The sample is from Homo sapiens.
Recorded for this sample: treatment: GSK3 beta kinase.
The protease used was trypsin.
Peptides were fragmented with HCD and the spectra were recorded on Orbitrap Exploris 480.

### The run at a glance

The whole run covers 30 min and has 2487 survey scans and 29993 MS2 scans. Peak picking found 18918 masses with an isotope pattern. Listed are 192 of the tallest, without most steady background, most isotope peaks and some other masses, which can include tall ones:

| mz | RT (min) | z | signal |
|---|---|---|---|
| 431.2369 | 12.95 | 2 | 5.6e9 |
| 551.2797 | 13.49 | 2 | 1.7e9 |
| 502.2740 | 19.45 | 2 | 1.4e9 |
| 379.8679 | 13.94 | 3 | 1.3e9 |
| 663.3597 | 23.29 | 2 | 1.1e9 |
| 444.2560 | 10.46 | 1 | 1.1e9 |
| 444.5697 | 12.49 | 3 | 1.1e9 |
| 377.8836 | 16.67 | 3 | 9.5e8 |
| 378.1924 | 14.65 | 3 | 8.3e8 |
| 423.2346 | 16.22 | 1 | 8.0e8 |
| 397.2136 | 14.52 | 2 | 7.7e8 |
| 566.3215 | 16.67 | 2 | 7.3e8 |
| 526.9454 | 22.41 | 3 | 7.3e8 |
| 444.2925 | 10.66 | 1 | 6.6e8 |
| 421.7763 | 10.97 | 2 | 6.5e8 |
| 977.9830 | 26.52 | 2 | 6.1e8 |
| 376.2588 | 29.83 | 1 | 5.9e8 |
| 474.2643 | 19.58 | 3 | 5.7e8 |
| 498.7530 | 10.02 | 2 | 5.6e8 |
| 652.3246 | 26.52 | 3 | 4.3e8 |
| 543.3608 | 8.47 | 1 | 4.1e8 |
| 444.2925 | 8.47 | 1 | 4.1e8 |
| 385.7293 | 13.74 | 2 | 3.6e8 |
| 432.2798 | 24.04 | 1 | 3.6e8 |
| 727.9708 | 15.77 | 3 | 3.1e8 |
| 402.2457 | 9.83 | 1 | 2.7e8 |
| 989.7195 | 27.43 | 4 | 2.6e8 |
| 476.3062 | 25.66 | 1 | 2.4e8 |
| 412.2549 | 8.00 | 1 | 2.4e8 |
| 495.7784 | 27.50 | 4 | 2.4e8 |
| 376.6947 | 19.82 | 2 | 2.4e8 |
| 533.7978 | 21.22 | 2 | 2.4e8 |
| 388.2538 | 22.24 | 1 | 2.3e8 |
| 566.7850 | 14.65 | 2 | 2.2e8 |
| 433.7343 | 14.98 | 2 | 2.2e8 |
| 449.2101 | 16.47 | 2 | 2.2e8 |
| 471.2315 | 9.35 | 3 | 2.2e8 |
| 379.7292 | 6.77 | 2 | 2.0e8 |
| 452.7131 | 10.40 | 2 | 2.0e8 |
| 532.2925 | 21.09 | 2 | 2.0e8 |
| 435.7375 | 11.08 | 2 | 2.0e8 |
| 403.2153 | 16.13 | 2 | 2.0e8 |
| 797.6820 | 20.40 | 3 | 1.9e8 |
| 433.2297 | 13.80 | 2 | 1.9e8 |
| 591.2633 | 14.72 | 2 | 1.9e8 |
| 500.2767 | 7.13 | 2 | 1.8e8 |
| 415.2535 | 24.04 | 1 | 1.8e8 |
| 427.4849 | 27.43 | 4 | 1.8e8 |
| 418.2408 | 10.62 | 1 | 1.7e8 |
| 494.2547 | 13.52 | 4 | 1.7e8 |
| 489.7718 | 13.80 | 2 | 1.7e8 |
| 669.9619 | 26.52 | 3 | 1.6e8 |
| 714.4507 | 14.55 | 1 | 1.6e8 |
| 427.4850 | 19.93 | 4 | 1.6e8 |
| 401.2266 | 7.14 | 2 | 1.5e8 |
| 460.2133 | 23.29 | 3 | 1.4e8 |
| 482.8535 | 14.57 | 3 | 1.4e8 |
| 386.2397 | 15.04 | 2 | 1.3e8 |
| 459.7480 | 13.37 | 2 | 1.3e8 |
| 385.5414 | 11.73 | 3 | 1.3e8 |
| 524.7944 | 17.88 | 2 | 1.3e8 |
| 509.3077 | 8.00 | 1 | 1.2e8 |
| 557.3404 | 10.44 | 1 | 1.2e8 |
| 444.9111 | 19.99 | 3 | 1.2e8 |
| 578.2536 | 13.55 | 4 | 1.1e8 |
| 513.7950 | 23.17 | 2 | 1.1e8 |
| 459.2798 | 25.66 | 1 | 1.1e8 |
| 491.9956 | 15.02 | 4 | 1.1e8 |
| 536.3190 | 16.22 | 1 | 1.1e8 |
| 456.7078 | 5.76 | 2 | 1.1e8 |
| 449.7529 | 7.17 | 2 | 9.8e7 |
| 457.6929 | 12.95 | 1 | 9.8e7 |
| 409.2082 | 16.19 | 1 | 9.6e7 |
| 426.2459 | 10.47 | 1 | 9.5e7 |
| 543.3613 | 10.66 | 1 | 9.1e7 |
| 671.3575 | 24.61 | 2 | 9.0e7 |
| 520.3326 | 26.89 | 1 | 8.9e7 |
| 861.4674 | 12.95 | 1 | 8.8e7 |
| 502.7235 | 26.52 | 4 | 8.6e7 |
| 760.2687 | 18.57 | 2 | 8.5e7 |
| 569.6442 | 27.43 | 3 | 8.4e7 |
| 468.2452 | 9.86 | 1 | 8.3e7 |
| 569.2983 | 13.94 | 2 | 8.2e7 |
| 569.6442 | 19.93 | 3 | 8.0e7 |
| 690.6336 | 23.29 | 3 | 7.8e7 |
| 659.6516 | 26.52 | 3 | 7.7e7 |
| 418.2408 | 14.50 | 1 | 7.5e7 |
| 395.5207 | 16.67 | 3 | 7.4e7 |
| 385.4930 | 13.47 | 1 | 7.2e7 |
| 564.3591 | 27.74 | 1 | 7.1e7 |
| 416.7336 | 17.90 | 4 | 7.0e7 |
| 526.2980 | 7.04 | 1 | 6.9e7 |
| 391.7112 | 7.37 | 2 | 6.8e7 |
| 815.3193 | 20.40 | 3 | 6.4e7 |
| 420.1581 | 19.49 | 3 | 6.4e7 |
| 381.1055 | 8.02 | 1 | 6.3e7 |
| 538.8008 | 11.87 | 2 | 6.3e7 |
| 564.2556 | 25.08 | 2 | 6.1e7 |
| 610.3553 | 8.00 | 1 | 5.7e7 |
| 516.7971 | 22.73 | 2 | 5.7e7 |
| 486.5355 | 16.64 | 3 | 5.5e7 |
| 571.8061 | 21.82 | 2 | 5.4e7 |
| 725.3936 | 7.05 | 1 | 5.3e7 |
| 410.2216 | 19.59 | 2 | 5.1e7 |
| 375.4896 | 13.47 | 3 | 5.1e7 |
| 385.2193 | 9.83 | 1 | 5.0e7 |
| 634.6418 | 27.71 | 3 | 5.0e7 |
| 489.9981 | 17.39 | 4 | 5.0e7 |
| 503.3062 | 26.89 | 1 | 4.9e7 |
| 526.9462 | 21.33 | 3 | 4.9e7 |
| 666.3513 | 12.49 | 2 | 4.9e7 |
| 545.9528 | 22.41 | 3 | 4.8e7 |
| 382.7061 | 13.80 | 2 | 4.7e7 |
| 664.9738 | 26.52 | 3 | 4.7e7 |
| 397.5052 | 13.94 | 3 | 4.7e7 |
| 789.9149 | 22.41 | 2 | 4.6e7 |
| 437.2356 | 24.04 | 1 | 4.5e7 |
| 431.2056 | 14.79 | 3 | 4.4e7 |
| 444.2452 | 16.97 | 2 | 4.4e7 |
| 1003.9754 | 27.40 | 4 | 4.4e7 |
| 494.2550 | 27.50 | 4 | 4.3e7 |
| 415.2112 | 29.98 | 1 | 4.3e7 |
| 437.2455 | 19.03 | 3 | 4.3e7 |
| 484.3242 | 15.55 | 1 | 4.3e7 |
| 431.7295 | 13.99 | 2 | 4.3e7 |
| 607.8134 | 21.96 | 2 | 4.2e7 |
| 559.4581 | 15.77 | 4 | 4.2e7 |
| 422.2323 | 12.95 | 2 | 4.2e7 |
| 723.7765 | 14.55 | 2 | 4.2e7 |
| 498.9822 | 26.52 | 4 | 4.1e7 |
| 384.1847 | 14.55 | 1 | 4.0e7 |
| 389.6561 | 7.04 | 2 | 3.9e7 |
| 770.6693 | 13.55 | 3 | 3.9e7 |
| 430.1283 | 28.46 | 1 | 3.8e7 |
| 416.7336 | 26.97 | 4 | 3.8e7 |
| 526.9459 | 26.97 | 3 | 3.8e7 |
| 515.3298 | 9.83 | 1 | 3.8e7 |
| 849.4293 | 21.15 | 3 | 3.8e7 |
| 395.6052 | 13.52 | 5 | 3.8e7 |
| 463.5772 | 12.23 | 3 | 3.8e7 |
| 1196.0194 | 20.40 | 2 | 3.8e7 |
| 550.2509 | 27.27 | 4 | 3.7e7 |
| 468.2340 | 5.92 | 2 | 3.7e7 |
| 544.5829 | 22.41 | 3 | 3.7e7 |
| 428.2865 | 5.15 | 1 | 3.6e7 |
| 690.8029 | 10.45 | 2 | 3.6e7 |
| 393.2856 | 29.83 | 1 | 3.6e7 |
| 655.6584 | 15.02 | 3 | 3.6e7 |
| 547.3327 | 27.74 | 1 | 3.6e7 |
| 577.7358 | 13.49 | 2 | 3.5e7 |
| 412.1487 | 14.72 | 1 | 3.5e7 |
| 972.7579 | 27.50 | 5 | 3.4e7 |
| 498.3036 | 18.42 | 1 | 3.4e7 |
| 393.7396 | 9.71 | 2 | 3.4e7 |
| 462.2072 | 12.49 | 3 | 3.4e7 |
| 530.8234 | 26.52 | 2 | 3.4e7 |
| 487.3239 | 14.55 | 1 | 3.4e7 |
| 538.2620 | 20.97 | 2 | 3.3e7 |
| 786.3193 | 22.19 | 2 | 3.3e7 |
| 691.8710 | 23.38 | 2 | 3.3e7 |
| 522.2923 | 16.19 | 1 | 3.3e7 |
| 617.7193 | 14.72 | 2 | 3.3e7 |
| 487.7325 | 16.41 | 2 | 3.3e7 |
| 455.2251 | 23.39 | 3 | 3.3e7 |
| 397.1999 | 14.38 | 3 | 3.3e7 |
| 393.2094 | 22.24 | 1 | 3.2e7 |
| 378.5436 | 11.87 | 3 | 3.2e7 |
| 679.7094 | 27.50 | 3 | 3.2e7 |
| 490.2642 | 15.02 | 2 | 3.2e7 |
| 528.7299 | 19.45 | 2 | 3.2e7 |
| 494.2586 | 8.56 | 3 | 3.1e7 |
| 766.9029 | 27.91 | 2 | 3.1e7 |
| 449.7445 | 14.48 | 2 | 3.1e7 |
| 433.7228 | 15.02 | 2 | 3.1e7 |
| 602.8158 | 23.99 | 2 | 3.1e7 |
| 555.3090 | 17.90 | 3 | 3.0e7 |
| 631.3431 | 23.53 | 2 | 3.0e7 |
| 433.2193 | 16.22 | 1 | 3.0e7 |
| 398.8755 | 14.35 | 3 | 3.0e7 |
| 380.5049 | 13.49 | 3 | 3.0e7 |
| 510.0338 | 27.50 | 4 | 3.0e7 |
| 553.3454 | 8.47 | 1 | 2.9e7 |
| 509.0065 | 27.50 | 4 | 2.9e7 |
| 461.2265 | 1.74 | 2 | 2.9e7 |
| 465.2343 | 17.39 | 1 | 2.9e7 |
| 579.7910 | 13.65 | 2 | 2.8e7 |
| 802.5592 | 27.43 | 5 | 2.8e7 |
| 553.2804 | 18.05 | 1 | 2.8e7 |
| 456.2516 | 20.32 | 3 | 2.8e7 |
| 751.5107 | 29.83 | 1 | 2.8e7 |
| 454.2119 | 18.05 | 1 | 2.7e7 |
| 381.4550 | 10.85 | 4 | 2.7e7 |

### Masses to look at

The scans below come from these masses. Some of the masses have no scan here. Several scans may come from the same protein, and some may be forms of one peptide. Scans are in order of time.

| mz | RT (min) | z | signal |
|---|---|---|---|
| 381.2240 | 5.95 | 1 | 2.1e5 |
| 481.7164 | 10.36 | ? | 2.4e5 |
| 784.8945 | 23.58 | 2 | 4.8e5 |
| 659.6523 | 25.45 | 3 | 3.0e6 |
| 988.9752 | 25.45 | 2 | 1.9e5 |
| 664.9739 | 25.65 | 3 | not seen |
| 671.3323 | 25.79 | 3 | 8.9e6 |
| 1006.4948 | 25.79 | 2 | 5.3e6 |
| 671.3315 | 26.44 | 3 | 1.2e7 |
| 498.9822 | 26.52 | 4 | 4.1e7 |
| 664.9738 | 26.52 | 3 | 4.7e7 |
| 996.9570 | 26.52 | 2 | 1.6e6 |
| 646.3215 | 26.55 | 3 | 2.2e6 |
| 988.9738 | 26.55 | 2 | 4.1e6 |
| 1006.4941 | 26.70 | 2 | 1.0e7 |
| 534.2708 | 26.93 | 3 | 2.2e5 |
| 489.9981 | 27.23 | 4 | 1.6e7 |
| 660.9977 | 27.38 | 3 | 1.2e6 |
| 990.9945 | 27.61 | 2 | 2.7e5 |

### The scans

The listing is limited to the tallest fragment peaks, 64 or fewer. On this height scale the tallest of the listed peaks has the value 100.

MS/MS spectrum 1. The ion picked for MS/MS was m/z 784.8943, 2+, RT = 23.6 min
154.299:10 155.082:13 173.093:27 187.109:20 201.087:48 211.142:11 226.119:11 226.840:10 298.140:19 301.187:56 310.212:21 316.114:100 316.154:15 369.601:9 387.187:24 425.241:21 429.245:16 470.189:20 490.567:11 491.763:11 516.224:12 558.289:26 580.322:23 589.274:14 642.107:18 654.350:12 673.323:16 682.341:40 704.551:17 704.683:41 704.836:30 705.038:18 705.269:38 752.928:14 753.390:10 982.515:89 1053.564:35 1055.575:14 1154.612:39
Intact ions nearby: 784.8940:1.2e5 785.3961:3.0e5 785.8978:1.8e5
What each peak is: b3 = 316.114 | y10 = 982.515 | y3 = 301.187 | b2 = 201.087 | y12 = 1154.612 | y11 = 1053.564 | a2 = 173.093 | y6 = 558.289 | int. DVTA = 387.187 | int. PLVD = 425.241 | int. PLV = 310.212 | y2-NH3 = 187.109 | y5 = 429.245 | y7 = 673.323 | int. PG = 155.082 | b5 = 516.224 | int. GAP = 226.119 | int. PL = 211.142 | y10++ = 491.763
First choice: AEDVTAPLVDEGAPGK - secure, 99%

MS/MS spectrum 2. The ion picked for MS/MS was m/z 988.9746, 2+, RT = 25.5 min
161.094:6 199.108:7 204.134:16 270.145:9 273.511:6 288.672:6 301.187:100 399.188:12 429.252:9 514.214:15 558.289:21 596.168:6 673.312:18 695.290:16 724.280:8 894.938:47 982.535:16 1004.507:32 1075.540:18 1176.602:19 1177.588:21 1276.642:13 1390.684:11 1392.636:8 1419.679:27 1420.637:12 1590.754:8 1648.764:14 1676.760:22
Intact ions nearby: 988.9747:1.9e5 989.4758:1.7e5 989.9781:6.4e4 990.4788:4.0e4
Compared with scan 1, this peptide measures about 408.16 Da heavier. Recurring here: scan 1's y3, y5 and y6. Moved by the same mass: scan 1's y10 to 1390.684 (y14 here).
What each peak is: y3 = 301.187 | y18++ = 894.938 | y10 = 1004.507 | b14 = 1419.679 | b17 = 1676.760 | y6 = 558.289 | y12 = 1176.602 | y11 = 1075.540 | y2 = 204.134 | y7 = 695.290 | int. PTAED = 514.214 | a17 = 1648.764 | int. PTAE = 399.188 | y14 = 1390.684 | int. PTA = 270.145 | y5 = 429.252 | y16 = 1590.754 | int. TP = 199.108 | a2 = 161.094
First choice: STPTAEDVTAPLVDEGAPGK, carrying a sodium ion in place of a proton (+21.982 Da) at an undetermined site - probable, 90%

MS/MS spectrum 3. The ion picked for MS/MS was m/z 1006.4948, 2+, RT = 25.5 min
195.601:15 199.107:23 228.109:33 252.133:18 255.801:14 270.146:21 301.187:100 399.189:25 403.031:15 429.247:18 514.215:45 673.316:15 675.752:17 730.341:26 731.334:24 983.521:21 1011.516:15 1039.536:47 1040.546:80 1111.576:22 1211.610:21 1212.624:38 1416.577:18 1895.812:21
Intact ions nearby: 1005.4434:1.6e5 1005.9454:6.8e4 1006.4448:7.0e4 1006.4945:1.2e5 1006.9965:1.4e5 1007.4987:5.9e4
What each peak is: y3 = 301.187 | y10 = 1039.536 | int. PTAED = 514.215 | y7 = 730.341 | int. PTAE = 399.189 | y12 = 1211.610 | int. PTA = 270.146 | int. PTA-H2O = 252.133 | y5 = 429.247
First choice: STPTAEDVTAPLVD[Carbamidomethyl]EGAPGK - outside chance, 20% or STPTAEDVTAPLVDE[Carbamidomethyl]GAPGK - outside chance, 15% or something unlisted - favoured, 65%

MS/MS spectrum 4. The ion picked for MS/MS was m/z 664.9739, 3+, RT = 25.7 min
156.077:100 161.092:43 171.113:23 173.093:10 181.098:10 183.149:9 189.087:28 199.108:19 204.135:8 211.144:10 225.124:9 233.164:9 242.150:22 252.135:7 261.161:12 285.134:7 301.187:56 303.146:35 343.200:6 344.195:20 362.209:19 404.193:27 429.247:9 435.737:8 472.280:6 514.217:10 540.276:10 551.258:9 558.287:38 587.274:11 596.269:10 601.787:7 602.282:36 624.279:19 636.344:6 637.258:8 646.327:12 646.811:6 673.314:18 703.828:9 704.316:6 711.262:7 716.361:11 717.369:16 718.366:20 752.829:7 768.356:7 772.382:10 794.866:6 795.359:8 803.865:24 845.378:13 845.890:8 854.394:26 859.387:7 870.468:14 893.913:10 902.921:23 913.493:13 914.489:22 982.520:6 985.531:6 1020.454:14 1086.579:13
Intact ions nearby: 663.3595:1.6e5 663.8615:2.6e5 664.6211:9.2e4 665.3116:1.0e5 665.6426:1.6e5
Against scan 2, the neutral mass is about 15.97 Da heavier. The peaks in common include that scan's y2, y3, y5 and y6. Shifted by that mass, divided by the ion's charge: scan 2's y18++ to 902.921.
What each peak is: y3 = 301.187 | a2 = 161.092 | y6 = 558.287 | y18+++ = 602.282 | b2 = 189.087 | y17++ = 854.394 | y16++ = 803.865 | y18++ = 902.921 | y7 = 673.314 | y17-H2O++ = 845.378 | b6 = 587.274 | y6-H2O = 540.276 | y8 = 772.382 | y18-H2O++ = 893.913 | y14++ = 703.828 | y5 = 429.247 | y2 = 204.135 | y17-NH3++ = 845.890 | y16-NH3++ = 795.359 | y15++ = 768.356 | y10 = 982.520 | y16-H2O++ = 794.866
First choice: STPTAEDVTAPLVDEGAPGK and a calcium ion in place of two protons (+37.947 Da), position not fixed by the fragments - probable, 90%

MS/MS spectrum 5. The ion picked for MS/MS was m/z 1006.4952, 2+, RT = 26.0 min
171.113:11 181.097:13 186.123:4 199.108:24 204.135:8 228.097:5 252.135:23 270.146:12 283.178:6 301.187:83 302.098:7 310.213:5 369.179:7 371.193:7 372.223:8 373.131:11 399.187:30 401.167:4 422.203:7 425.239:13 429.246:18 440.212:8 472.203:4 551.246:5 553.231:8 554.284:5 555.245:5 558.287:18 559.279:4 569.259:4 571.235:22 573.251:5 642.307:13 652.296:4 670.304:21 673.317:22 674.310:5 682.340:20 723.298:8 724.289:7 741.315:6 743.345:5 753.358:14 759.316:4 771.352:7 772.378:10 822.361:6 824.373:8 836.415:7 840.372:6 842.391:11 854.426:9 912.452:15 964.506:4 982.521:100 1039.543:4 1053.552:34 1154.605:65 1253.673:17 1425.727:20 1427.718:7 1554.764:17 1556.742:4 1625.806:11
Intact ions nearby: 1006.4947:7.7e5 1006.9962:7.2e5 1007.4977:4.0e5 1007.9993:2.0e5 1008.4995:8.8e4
Compared with scan 4, this peptide measures about 19.08 Da heavier. Shared peaks include that scan's y2, y3, y5, y6, y7, y8 and y10. Shifted by that mass, divided by the ion's charge: scan 4's y18++ to 912.452.
What each peak is: y10 = 982.521 | y3 = 301.187 | y12 = 1154.605 | y11 = 1053.552 | int. PTAE = 399.187 | int. TP = 199.108 | int. PTA-H2O = 252.135 | int. PTAED[Carbamidomethyl] = 571.235 | y7 = 673.317 | int. PTAED[Carbamidomethyl]V = 670.304 | y14 = 1425.727 | y6 = 558.287 | y5 = 429.246 | y15 = 1554.764 | y13 = 1253.673 | y18++ = 912.452 | int. PLVD = 425.239 | int. TP-H2O = 181.097 | int. PTA = 270.146 | int. TP-CO = 171.113 | y16 = 1625.806 | y8 = 772.378 | y2 = 204.135 | y4 = 372.223 | b5-H2O = 440.212 | int. ED[Carbamidomethyl] = 302.098 | int. TPTA = 371.193 | b4-H2O = 369.179 | y3-H2O = 283.178 | b7-H2O = 741.315 | b8-H2O = 840.372 | int. PLV = 310.213 | int. PLVDE = 554.284 | int. AED[Carbamidomethyl]V = 472.203 | int. ED[Carbamidomethyl]V = 401.167 | b6-H2O = 569.259 | b7 = 759.316 | y10-H2O = 964.506 | y2-H2O = 186.123
First choice: STPTAED[Carbamidomethyl]VTAPLVDEGAPGK - probable, 90%

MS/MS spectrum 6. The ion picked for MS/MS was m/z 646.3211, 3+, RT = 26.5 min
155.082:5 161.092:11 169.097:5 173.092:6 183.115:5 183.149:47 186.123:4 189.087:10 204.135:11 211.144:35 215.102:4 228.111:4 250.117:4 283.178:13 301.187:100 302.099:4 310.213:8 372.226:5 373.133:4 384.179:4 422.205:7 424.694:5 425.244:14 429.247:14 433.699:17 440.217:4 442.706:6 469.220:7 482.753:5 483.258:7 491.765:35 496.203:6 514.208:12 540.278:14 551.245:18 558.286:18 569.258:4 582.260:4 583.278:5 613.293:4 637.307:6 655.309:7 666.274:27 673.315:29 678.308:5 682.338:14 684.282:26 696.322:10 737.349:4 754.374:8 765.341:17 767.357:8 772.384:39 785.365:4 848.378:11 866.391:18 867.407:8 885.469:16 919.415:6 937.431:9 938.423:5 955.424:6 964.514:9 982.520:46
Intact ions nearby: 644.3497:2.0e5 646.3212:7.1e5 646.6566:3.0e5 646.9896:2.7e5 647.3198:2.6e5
What each peak is: y3 = 301.187 | int. PL-CO = 183.149 | y10 = 982.520 | y8 = 772.384 | y10++ = 491.765 | int. PL = 211.144 | y7 = 673.315 | b7-H2O = 666.274 | b7 = 684.282 | b6-H2O = 551.245 | y6 = 558.286 | b9-H2O = 866.391 | b8-H2O = 765.341 | y9 = 885.469 | y6-H2O = 540.278 | y5 = 429.247 | y3-H2O = 283.178 | y2 = 204.135 | a2 = 161.092 | b2 = 189.087 | y10-H2O = 964.514 | b10-H2O = 937.431 | y8-H2O = 754.374 | int. PLV = 310.213 | b5-H2O = 422.205 | y7-H2O = 655.309 | int. PT[Dehydrated]AED = 496.203 | int. TA = 173.092 | int. AP = 169.097 | y4 = 372.226 | int. T[Dehydrated]A = 155.082 | y10-H2O++ = 482.753 | y2-H2O = 186.123 | b5 = 440.217 | int. DEG = 302.099 | int. DV = 215.102 | b6 = 569.258 | int. DEGA = 373.133
First choice: STPT[Dehydrated]AEDVTAPLVDEGAPGK - uncertain, 50% or S[Dehydrated]TPTAEDVTAPLVDEGAPGK - outside chance, 20% or ST[Dehydrated]PTAEDVTAPLVDEGAPGK - outside chance, 10% or something unlisted - outside chance, 20%

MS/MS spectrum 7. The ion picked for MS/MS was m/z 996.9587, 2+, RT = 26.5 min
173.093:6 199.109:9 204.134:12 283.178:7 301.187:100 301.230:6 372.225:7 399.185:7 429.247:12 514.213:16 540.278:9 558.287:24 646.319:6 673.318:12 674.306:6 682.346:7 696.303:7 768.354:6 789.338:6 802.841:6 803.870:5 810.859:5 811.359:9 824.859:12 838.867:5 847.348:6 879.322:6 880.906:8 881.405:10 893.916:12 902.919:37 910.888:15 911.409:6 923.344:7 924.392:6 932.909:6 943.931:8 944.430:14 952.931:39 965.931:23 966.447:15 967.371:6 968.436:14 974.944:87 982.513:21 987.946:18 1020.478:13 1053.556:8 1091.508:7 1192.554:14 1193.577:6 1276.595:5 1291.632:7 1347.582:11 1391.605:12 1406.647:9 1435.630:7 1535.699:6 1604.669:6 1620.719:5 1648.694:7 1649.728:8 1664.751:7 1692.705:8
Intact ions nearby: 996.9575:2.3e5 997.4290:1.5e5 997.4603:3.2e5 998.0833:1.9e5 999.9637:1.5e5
What each peak is: no ion series assigned
First choice: no confident match

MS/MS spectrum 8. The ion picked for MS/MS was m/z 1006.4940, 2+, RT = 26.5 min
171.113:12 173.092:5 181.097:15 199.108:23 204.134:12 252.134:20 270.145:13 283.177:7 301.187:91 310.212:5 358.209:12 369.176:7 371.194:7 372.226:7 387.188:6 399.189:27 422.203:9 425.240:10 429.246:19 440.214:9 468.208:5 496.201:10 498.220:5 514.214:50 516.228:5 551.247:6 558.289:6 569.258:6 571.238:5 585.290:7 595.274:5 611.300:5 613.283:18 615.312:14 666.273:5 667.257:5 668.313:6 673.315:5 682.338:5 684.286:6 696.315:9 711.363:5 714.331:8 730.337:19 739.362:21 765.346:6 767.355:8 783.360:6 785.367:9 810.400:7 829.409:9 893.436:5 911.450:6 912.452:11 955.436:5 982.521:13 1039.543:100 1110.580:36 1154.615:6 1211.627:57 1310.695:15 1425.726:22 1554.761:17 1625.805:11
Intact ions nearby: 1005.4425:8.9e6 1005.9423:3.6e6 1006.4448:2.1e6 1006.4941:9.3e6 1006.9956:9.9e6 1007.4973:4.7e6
What each peak is: y10 = 1039.543 | y3 = 301.187 | y12 = 1211.627 | int. PTAED = 514.214 | y11 = 1110.580 | int. PTAE = 399.189 | int. TP = 199.108 | y14 = 1425.726 | int. PTA-H2O = 252.134 | y7 = 730.337 | y5 = 429.246 | int. PTAEDV = 613.283 | y15 = 1554.761 | y13 = 1310.695 | int. TP-H2O = 181.097 | y6 = 615.312 | int. PTA = 270.145 | int. TP-CO = 171.113 | y2 = 204.134 | y18++ = 912.452 | y16 = 1625.805 | int. PLVD = 425.240 | b5-H2O = 440.214 | y8 = 829.409 | y4 = 372.226 | b4-H2O = 369.176 | y3-H2O = 283.177 | int. TPTA = 371.194 | b6-H2O = 569.258 | b8-H2O = 783.360 | b4 = 387.188 | b7-H2O = 684.286 | int. PLV = 310.212 | int. TA = 173.092 | int. PLVDE[Carbamidomethyl] = 611.300 | b10-H2O = 955.436
First choice: STPTAEDVTAPLVDE[Carbamidomethyl]GAPGK - uncertain, 45% or STPTAEDVTAPLVD[Carbamidomethyl]EGAPGK - outside chance, 30% or something unlisted - outside chance, 25%

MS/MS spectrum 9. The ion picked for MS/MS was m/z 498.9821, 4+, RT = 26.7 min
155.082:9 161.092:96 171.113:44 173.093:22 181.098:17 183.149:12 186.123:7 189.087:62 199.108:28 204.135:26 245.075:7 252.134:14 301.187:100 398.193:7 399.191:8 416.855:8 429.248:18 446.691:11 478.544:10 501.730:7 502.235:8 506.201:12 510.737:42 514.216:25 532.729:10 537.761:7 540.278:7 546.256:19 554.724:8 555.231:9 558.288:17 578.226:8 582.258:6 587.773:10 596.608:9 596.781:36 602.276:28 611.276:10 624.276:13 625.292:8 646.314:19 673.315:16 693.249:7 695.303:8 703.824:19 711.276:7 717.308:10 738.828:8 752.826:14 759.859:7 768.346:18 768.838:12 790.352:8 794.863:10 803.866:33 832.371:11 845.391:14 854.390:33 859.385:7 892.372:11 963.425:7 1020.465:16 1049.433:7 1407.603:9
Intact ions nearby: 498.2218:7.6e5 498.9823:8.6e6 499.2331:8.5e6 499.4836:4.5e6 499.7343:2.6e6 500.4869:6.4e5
Same neutral mass as scan 4, at another charge. A modification may sit on another residue here, which would move the fragments between the two sites. The peaks in common include that scan's y2, y3, y5, y6, y14++, y15++, y16++ and y17++.
What each peak is: y3 = 301.187 | a2 = 161.092 | b2 = 189.087 | int. TP-CO = 171.113 | y10++ = 510.737 | y12++ = 596.781 | y17++ = 854.390 | y16++ = 803.866 | int. TP = 199.108 | y2 = 204.135 | int. PTAED = 514.216 | int. TA = 173.093 | y13++ = 646.314 | y14++ = 703.824 | y11++ = 546.256 | y5 = 429.248 | y15++ = 768.346 | y6 = 558.288 | int. TP-H2O = 181.098 | y10 = 1020.465 | y17-H2O++ = 845.391 | y12-H2O++ = 587.773 | y16-H2O++ = 794.863 | int. PG = 155.082 | y6-H2O = 540.278 | y7-H2O = 693.249 | y2-H2O = 186.123 | int. ED = 245.075 | y10-H2O++ = 501.730
First choice: STPTAEDVTAPLVDEGAPGK with a calcium ion in place of two protons (+37.947 Da); the site is not settled - probable, 90%

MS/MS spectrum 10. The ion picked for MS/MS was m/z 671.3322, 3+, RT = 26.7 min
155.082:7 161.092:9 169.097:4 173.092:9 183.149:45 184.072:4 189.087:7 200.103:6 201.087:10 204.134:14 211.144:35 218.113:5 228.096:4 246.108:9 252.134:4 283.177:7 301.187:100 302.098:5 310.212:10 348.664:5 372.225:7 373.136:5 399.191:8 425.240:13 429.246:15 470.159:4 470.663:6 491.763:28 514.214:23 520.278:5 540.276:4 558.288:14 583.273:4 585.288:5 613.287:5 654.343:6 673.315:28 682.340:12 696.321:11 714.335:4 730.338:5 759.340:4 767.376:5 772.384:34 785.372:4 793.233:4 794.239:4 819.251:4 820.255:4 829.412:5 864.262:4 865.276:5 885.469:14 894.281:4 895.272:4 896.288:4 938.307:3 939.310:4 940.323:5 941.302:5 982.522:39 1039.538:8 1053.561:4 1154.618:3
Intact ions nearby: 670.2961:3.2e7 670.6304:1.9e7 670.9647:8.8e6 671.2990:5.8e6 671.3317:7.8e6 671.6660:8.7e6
Same neutral mass as scan 5, in a different charge state. A modification may sit on another residue here, which would move the fragments between the two sites. Shared peaks include that scan's y3, y4, y5, y6, y7, y8, y10 and y11.
What each peak is: y3 = 301.187 | int. PL-CO = 183.149 | y10 = 982.522 | int. PL = 211.144 | y8 = 772.384 | y10++ = 491.763 | y7 = 673.315 | int. PTAED = 514.214 | y5 = 429.246 | y2 = 204.134 | y6 = 558.288 | y9 = 885.469 | int. PLVD = 425.240 | int. PLV = 310.212 | int. AE = 201.087 | b2 = 246.108 | int. TA = 173.092 | int. PTAE = 399.191 | y4 = 372.225 | int. PG = 155.082 | y3-H2O = 283.177 | int. PTAEDV = 613.287 | a2 = 218.113 | int. DEG = 302.098 | int. DEGA = 373.136 | y11 = 1053.561 | y6-H2O = 540.276 | int. AP = 169.097 | b2-H2O = 228.096
First choice: [Carbamidomethyl]-STPTAEDVTAPLVDEGAPGK - uncertain, 60% or STPTAED[Carbamidomethyl]VTAPLVDEGAPGK - outside chance, 10% or STPTAE[Carbamidomethyl]DVTAPLVDEGAPGK - outside chance, 5% or something unlisted - outside chance, 25%

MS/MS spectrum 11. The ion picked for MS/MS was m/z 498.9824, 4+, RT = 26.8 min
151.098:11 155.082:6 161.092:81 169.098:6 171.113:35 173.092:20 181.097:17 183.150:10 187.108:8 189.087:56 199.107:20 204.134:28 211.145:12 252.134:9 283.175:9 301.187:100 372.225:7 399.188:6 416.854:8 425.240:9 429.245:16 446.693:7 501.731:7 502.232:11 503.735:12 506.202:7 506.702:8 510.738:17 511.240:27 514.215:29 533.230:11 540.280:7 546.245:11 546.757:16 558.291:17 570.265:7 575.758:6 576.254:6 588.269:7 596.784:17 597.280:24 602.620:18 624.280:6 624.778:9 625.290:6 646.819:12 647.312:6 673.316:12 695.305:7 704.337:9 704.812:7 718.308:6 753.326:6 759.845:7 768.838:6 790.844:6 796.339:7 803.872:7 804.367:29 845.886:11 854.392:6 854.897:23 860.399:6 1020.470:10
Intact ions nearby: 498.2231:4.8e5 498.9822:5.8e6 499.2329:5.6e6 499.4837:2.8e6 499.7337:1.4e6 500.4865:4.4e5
Same neutral mass as scan 4, at another charge. A modification may sit on another residue here, which would move the fragments between the two sites. Recurring here: scan 4's b2, y2, y3, y5, y6, y16++ and y17++.
What each peak is: y3 = 301.187 | a2 = 161.092 | b2 = 189.087 | int. TP-CO = 171.113 | int. PTAED = 514.215 | y2 = 204.134 | y12++ isotope = 597.280 | int. TP = 199.107 | int. TA = 173.092 | y10++ = 510.738 | y6 = 558.291 | int. TP-H2O = 181.097 | y12++ = 596.784 | y5 = 429.245 | int. PL = 211.145 | y17-NH3++ = 845.886 | y3++ = 151.098 | int. PL-CO = 183.150 | y10 = 1020.470 | y3-H2O = 283.175 | y2-NH3 = 187.108 | y6-H2O = 540.280 | y12-NH3++ = 588.269 | y15-NH3++ = 759.845 | y4 = 372.225 | y16++ = 803.872 | y10-H2O++ = 501.731 | int. PG = 155.082 | int. AP = 169.098 | int. PTAE = 399.188 | y17++ = 854.392
First choice: STPTAEDVTAPLVDEGAPGK + a calcium ion in place of two protons (+37.947 Da) (site open) - probable, 90%

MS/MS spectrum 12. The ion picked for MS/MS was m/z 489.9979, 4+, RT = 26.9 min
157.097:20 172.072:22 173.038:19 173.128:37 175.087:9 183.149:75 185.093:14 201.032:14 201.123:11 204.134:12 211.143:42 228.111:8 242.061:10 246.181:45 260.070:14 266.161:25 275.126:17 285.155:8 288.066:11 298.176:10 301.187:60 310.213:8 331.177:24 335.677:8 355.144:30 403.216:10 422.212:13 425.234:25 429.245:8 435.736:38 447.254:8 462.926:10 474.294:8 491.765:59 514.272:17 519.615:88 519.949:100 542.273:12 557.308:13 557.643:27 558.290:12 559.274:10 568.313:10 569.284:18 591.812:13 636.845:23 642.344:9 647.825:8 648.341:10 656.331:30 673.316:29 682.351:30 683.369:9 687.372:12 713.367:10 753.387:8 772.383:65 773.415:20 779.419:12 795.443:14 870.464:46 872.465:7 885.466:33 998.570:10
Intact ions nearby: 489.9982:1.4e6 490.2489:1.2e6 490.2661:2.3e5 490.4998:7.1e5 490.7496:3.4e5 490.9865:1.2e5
What each peak is: y8 = 772.383 | y3 = 301.187 | y10++ = 491.765 | y9 = 885.466 | y7 = 673.316 | y6 = 558.290 | y2 = 204.134 | int. PLV = 310.213 | y5 = 429.245
First choice: STPTAEDVTAPLVDEGAPGK selected as M+2 - probable, 90%

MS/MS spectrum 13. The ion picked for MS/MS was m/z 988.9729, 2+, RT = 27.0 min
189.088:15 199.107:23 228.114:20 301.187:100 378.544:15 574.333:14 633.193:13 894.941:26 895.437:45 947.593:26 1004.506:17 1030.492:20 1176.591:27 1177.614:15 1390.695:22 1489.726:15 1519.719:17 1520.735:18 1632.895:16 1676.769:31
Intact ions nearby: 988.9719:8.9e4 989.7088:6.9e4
What each peak is: y3 = 301.187 | y18++ isotope = 895.437 | b17 = 1676.769 | y12 = 1176.591 | y18++ = 894.941 | int. TP = 199.107 | y14 = 1390.695 | y15 isotope = 1520.735 | y10 = 1004.506 | y15 = 1519.719 | b2 = 189.088
First choice: STPTAEDVTAPLVDEGAPGK with a sodium ion in place of a proton (+21.982 Da) (unlocalised) - uncertain, 40% or something unlisted - uncertain, 60%

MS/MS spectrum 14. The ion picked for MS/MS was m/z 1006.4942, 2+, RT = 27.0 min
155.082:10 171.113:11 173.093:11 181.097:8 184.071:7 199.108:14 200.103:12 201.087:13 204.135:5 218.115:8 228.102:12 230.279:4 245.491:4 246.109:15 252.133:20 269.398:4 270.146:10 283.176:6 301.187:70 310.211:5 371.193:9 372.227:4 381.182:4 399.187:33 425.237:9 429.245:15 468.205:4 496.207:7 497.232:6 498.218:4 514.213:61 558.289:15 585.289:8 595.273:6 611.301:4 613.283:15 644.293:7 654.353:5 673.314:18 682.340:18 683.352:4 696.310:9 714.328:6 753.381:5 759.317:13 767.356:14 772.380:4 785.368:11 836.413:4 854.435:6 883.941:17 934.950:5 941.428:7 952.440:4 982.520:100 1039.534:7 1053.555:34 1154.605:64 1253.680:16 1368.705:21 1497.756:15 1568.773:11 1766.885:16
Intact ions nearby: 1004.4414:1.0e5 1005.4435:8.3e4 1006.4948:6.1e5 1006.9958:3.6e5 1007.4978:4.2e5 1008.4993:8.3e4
Same precursor as scan 5. A modification may sit on another residue here, which would move the fragments between the two sites. Shared peaks include scan 5's y5, y6, y7, y8, y10, y11, y12 and y13.
What each peak is: y10 = 982.520 | y3 = 301.187 | y12 = 1154.605 | int. PTAED = 514.213 | y11 = 1053.555 | int. PTAE = 399.187 | y14 = 1368.705 | int. PTA-H2O = 252.133 | y7 = 673.314 | y18++ = 883.941 | y13 = 1253.680 | y18 = 1766.885 | int. PTAEDV = 613.283 | y6 = 558.289 | y5 = 429.245 | b2 = 246.109 | y15 = 1497.756 | int. TP = 199.108 | int. AE = 201.087 | b7 = 759.317 | b2-H2O = 228.102 | int. TP-CO = 171.113 | y16 = 1568.773 | int. TA = 173.093 | int. PG = 155.082 | int. PTA = 270.146 | int. PLVD = 425.237 | int. TPTA = 371.193 | a2 = 218.115 | int. TP-H2O = 181.097 | b9-H2O = 941.428 | b6 = 644.293 | b5-H2O = 497.232 | y3-H2O = 283.176 | y2 = 204.135 | int. PLV = 310.211 | y8 = 772.380 | int. PLVDEG = 611.301 | y4 = 372.227
First choice: [Carbamidomethyl]-STPTAEDVTAPLVDEGAPGK - uncertain, 60% or something unlisted - uncertain, 40%

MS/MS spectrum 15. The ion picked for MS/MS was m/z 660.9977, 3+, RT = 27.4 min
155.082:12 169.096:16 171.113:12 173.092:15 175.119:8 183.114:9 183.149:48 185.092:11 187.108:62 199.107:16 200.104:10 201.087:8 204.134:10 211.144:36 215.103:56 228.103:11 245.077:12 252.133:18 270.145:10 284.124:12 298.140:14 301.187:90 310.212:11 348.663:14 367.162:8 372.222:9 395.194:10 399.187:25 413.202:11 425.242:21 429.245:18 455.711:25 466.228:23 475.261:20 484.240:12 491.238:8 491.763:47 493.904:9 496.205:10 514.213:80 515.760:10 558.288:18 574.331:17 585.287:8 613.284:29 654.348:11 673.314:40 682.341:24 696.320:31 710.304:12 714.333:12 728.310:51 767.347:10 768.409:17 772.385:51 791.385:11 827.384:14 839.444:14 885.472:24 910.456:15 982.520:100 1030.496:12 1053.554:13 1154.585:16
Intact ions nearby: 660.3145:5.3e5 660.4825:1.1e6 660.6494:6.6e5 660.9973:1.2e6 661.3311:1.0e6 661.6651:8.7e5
Compared with scan 5, the neutral mass is about 31.00 Da lighter. Recurring here: scan 5's y3, y4, y5, y6, y7, y8, y10 and y11. Moved by the same mass: scan 5's b7 to 728.310.
What each peak is: y10 = 982.520 | y3 = 301.187 | int. PTAED = 514.213 | a2 = 187.108 | b2 = 215.103 | b7 = 728.310 | y8 = 772.385 | int. PL-CO = 183.149 | y10++ = 491.763 | y7 = 673.314 | int. PL = 211.144 | b6 = 613.284 | int. PTAE = 399.187 | y9 = 885.472 | b5-H2O = 466.228 | int. PLVD = 425.242 | y5 = 429.245 | int. PTA-H2O = 252.133 | y6 = 558.288 | int. AP = 169.096 | int. TP = 199.107 | int. TA = 173.092 | b8 = 827.384 | y11 = 1053.554 | b7-H2O = 710.304 | b5 = 484.240 | int. ED = 245.077 | int. TP-CO = 171.113 | int. PG = 155.082 | b4 = 413.202 | int. PLV = 310.212 | b4-H2O = 395.194 | y2 = 204.134 | int. PTA = 270.145 | y4 = 372.222 | int. AE = 201.087 | a6 = 585.287
First choice: [Delta:H(2)C(2)]-STPTAEDVTAPLVDEGAPGK - probable, 90%

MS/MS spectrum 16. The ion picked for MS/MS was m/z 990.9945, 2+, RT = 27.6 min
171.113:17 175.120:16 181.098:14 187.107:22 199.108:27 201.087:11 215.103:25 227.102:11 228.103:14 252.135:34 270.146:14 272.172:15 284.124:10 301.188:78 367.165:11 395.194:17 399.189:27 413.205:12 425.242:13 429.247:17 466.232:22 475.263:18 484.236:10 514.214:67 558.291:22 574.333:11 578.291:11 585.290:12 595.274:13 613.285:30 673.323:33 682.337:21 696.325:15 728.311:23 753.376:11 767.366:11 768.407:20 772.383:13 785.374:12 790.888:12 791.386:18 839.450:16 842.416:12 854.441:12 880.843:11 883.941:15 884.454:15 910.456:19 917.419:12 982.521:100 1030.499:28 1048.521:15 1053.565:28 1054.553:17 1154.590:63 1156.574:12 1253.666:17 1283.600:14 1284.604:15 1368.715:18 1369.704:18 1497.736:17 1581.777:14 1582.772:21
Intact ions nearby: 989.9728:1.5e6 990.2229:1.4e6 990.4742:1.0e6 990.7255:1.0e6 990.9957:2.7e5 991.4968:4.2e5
The same neutral mass as scan 15, at another charge and at about the same time. Shared peaks include scan 15's b7, y3, y5, y6, y7, y8, y10 and y11.
What each peak is: y10 = 982.521 | y3 = 301.188 | int. PTAED = 514.214 | y12 = 1154.590 | int. PTA-H2O = 252.135 | y7 = 673.323 | b6 = 613.285 | y11 = 1053.565 | int. PTAE = 399.189 | int. TP = 199.108 | b2 = 215.103 | b7 = 728.311 | y6 = 558.291 | a2 = 187.107 | b5-H2O = 466.232 | y14 = 1368.715 | y5 = 429.247 | y15 = 1497.736 | y13 = 1253.666 | b4-H2O = 395.194 | int. TP-CO = 171.113 | y18++ = 883.941 | int. TP-H2O = 181.098 | int. PTA = 270.146 | int. PLVD = 425.242 | b6-H2O = 595.274 | y8 = 772.383 | b4 = 413.205 | a6 = 585.290 | int. AE = 201.087 | b5 = 484.236
First choice: [Delta:H(2)C(2)]-STPTAEDVTAPLVDEGAPGK - probable, 85% or something unlisted - outside chance, 15%

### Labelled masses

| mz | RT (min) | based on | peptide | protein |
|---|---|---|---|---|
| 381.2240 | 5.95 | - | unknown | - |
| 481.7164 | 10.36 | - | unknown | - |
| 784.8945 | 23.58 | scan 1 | AEDVTAPLVDEGAPGK | MAPT |
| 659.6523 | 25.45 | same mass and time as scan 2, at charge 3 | STPTAEDVTAPLVDEGAPGK and a sodium ion in place of a proton (+21.982 Da), position not fixed by the fragments | MAPT |
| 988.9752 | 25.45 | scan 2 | STPTAEDVTAPLVDEGAPGK, carrying a sodium ion in place of a proton (+21.982 Da) at an undetermined site | MAPT |
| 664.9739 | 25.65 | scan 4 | STPTAEDVTAPLVDEGAPGK with a calcium ion in place of two protons (+37.947 Da) (unlocalised) | MAPT |
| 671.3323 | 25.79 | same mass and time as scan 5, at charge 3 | STPTAED[Carbamidomethyl]VTAPLVDEGAPGK | MAPT |
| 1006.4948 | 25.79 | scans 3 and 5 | STPTAED[Carbamidomethyl]VTAPLVDEGAPGK | MAPT |
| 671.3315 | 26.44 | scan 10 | [Carbamidomethyl]-STPTAEDVTAPLVDEGAPGK (uncertain) | MAPT, if the peptide is right |
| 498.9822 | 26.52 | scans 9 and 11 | STPTAEDVTAPLVDEGAPGK, carrying a calcium ion in place of two protons (+37.947 Da) at an undetermined site | MAPT |
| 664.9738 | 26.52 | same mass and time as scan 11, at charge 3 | STPTAEDVTAPLVDEGAPGK + a calcium ion in place of two protons (+37.947 Da) (site open) | MAPT |
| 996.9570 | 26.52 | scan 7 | unknown | - |
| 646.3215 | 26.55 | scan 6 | STPT[Dehydrated]AEDVTAPLVDEGAPGK (only a guess) | MAPT, if the peptide is right |
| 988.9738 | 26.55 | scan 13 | STPTAEDVTAPLVDEGAPGK with a sodium ion in place of a proton (+21.982 Da) (unlocalised) (only a guess) | MAPT, if the peptide is right |
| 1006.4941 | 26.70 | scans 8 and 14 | [Carbamidomethyl]-STPTAEDVTAPLVDEGAPGK (uncertain) | MAPT, if the peptide is right |
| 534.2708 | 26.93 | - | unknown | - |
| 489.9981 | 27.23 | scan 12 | STPTAEDVTAPLVDEGAPGK selected as M+2 | MAPT |
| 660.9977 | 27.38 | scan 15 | [Delta:H(2)C(2)]-STPTAEDVTAPLVDEGAPGK | MAPT |
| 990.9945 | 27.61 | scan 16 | [Delta:H(2)C(2)]-STPTAEDVTAPLVDEGAPGK | MAPT |

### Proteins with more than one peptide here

- Scans 1, 2, 4, 5, 9, 11, 12, 15 and 16: 2 peptides of Microtubule-associated protein tau (MAPT, P10636). These scans cover residues 68-87 of its 758 residues. Scans 3, 6, 8, 10, 13 and 14 may belong here too.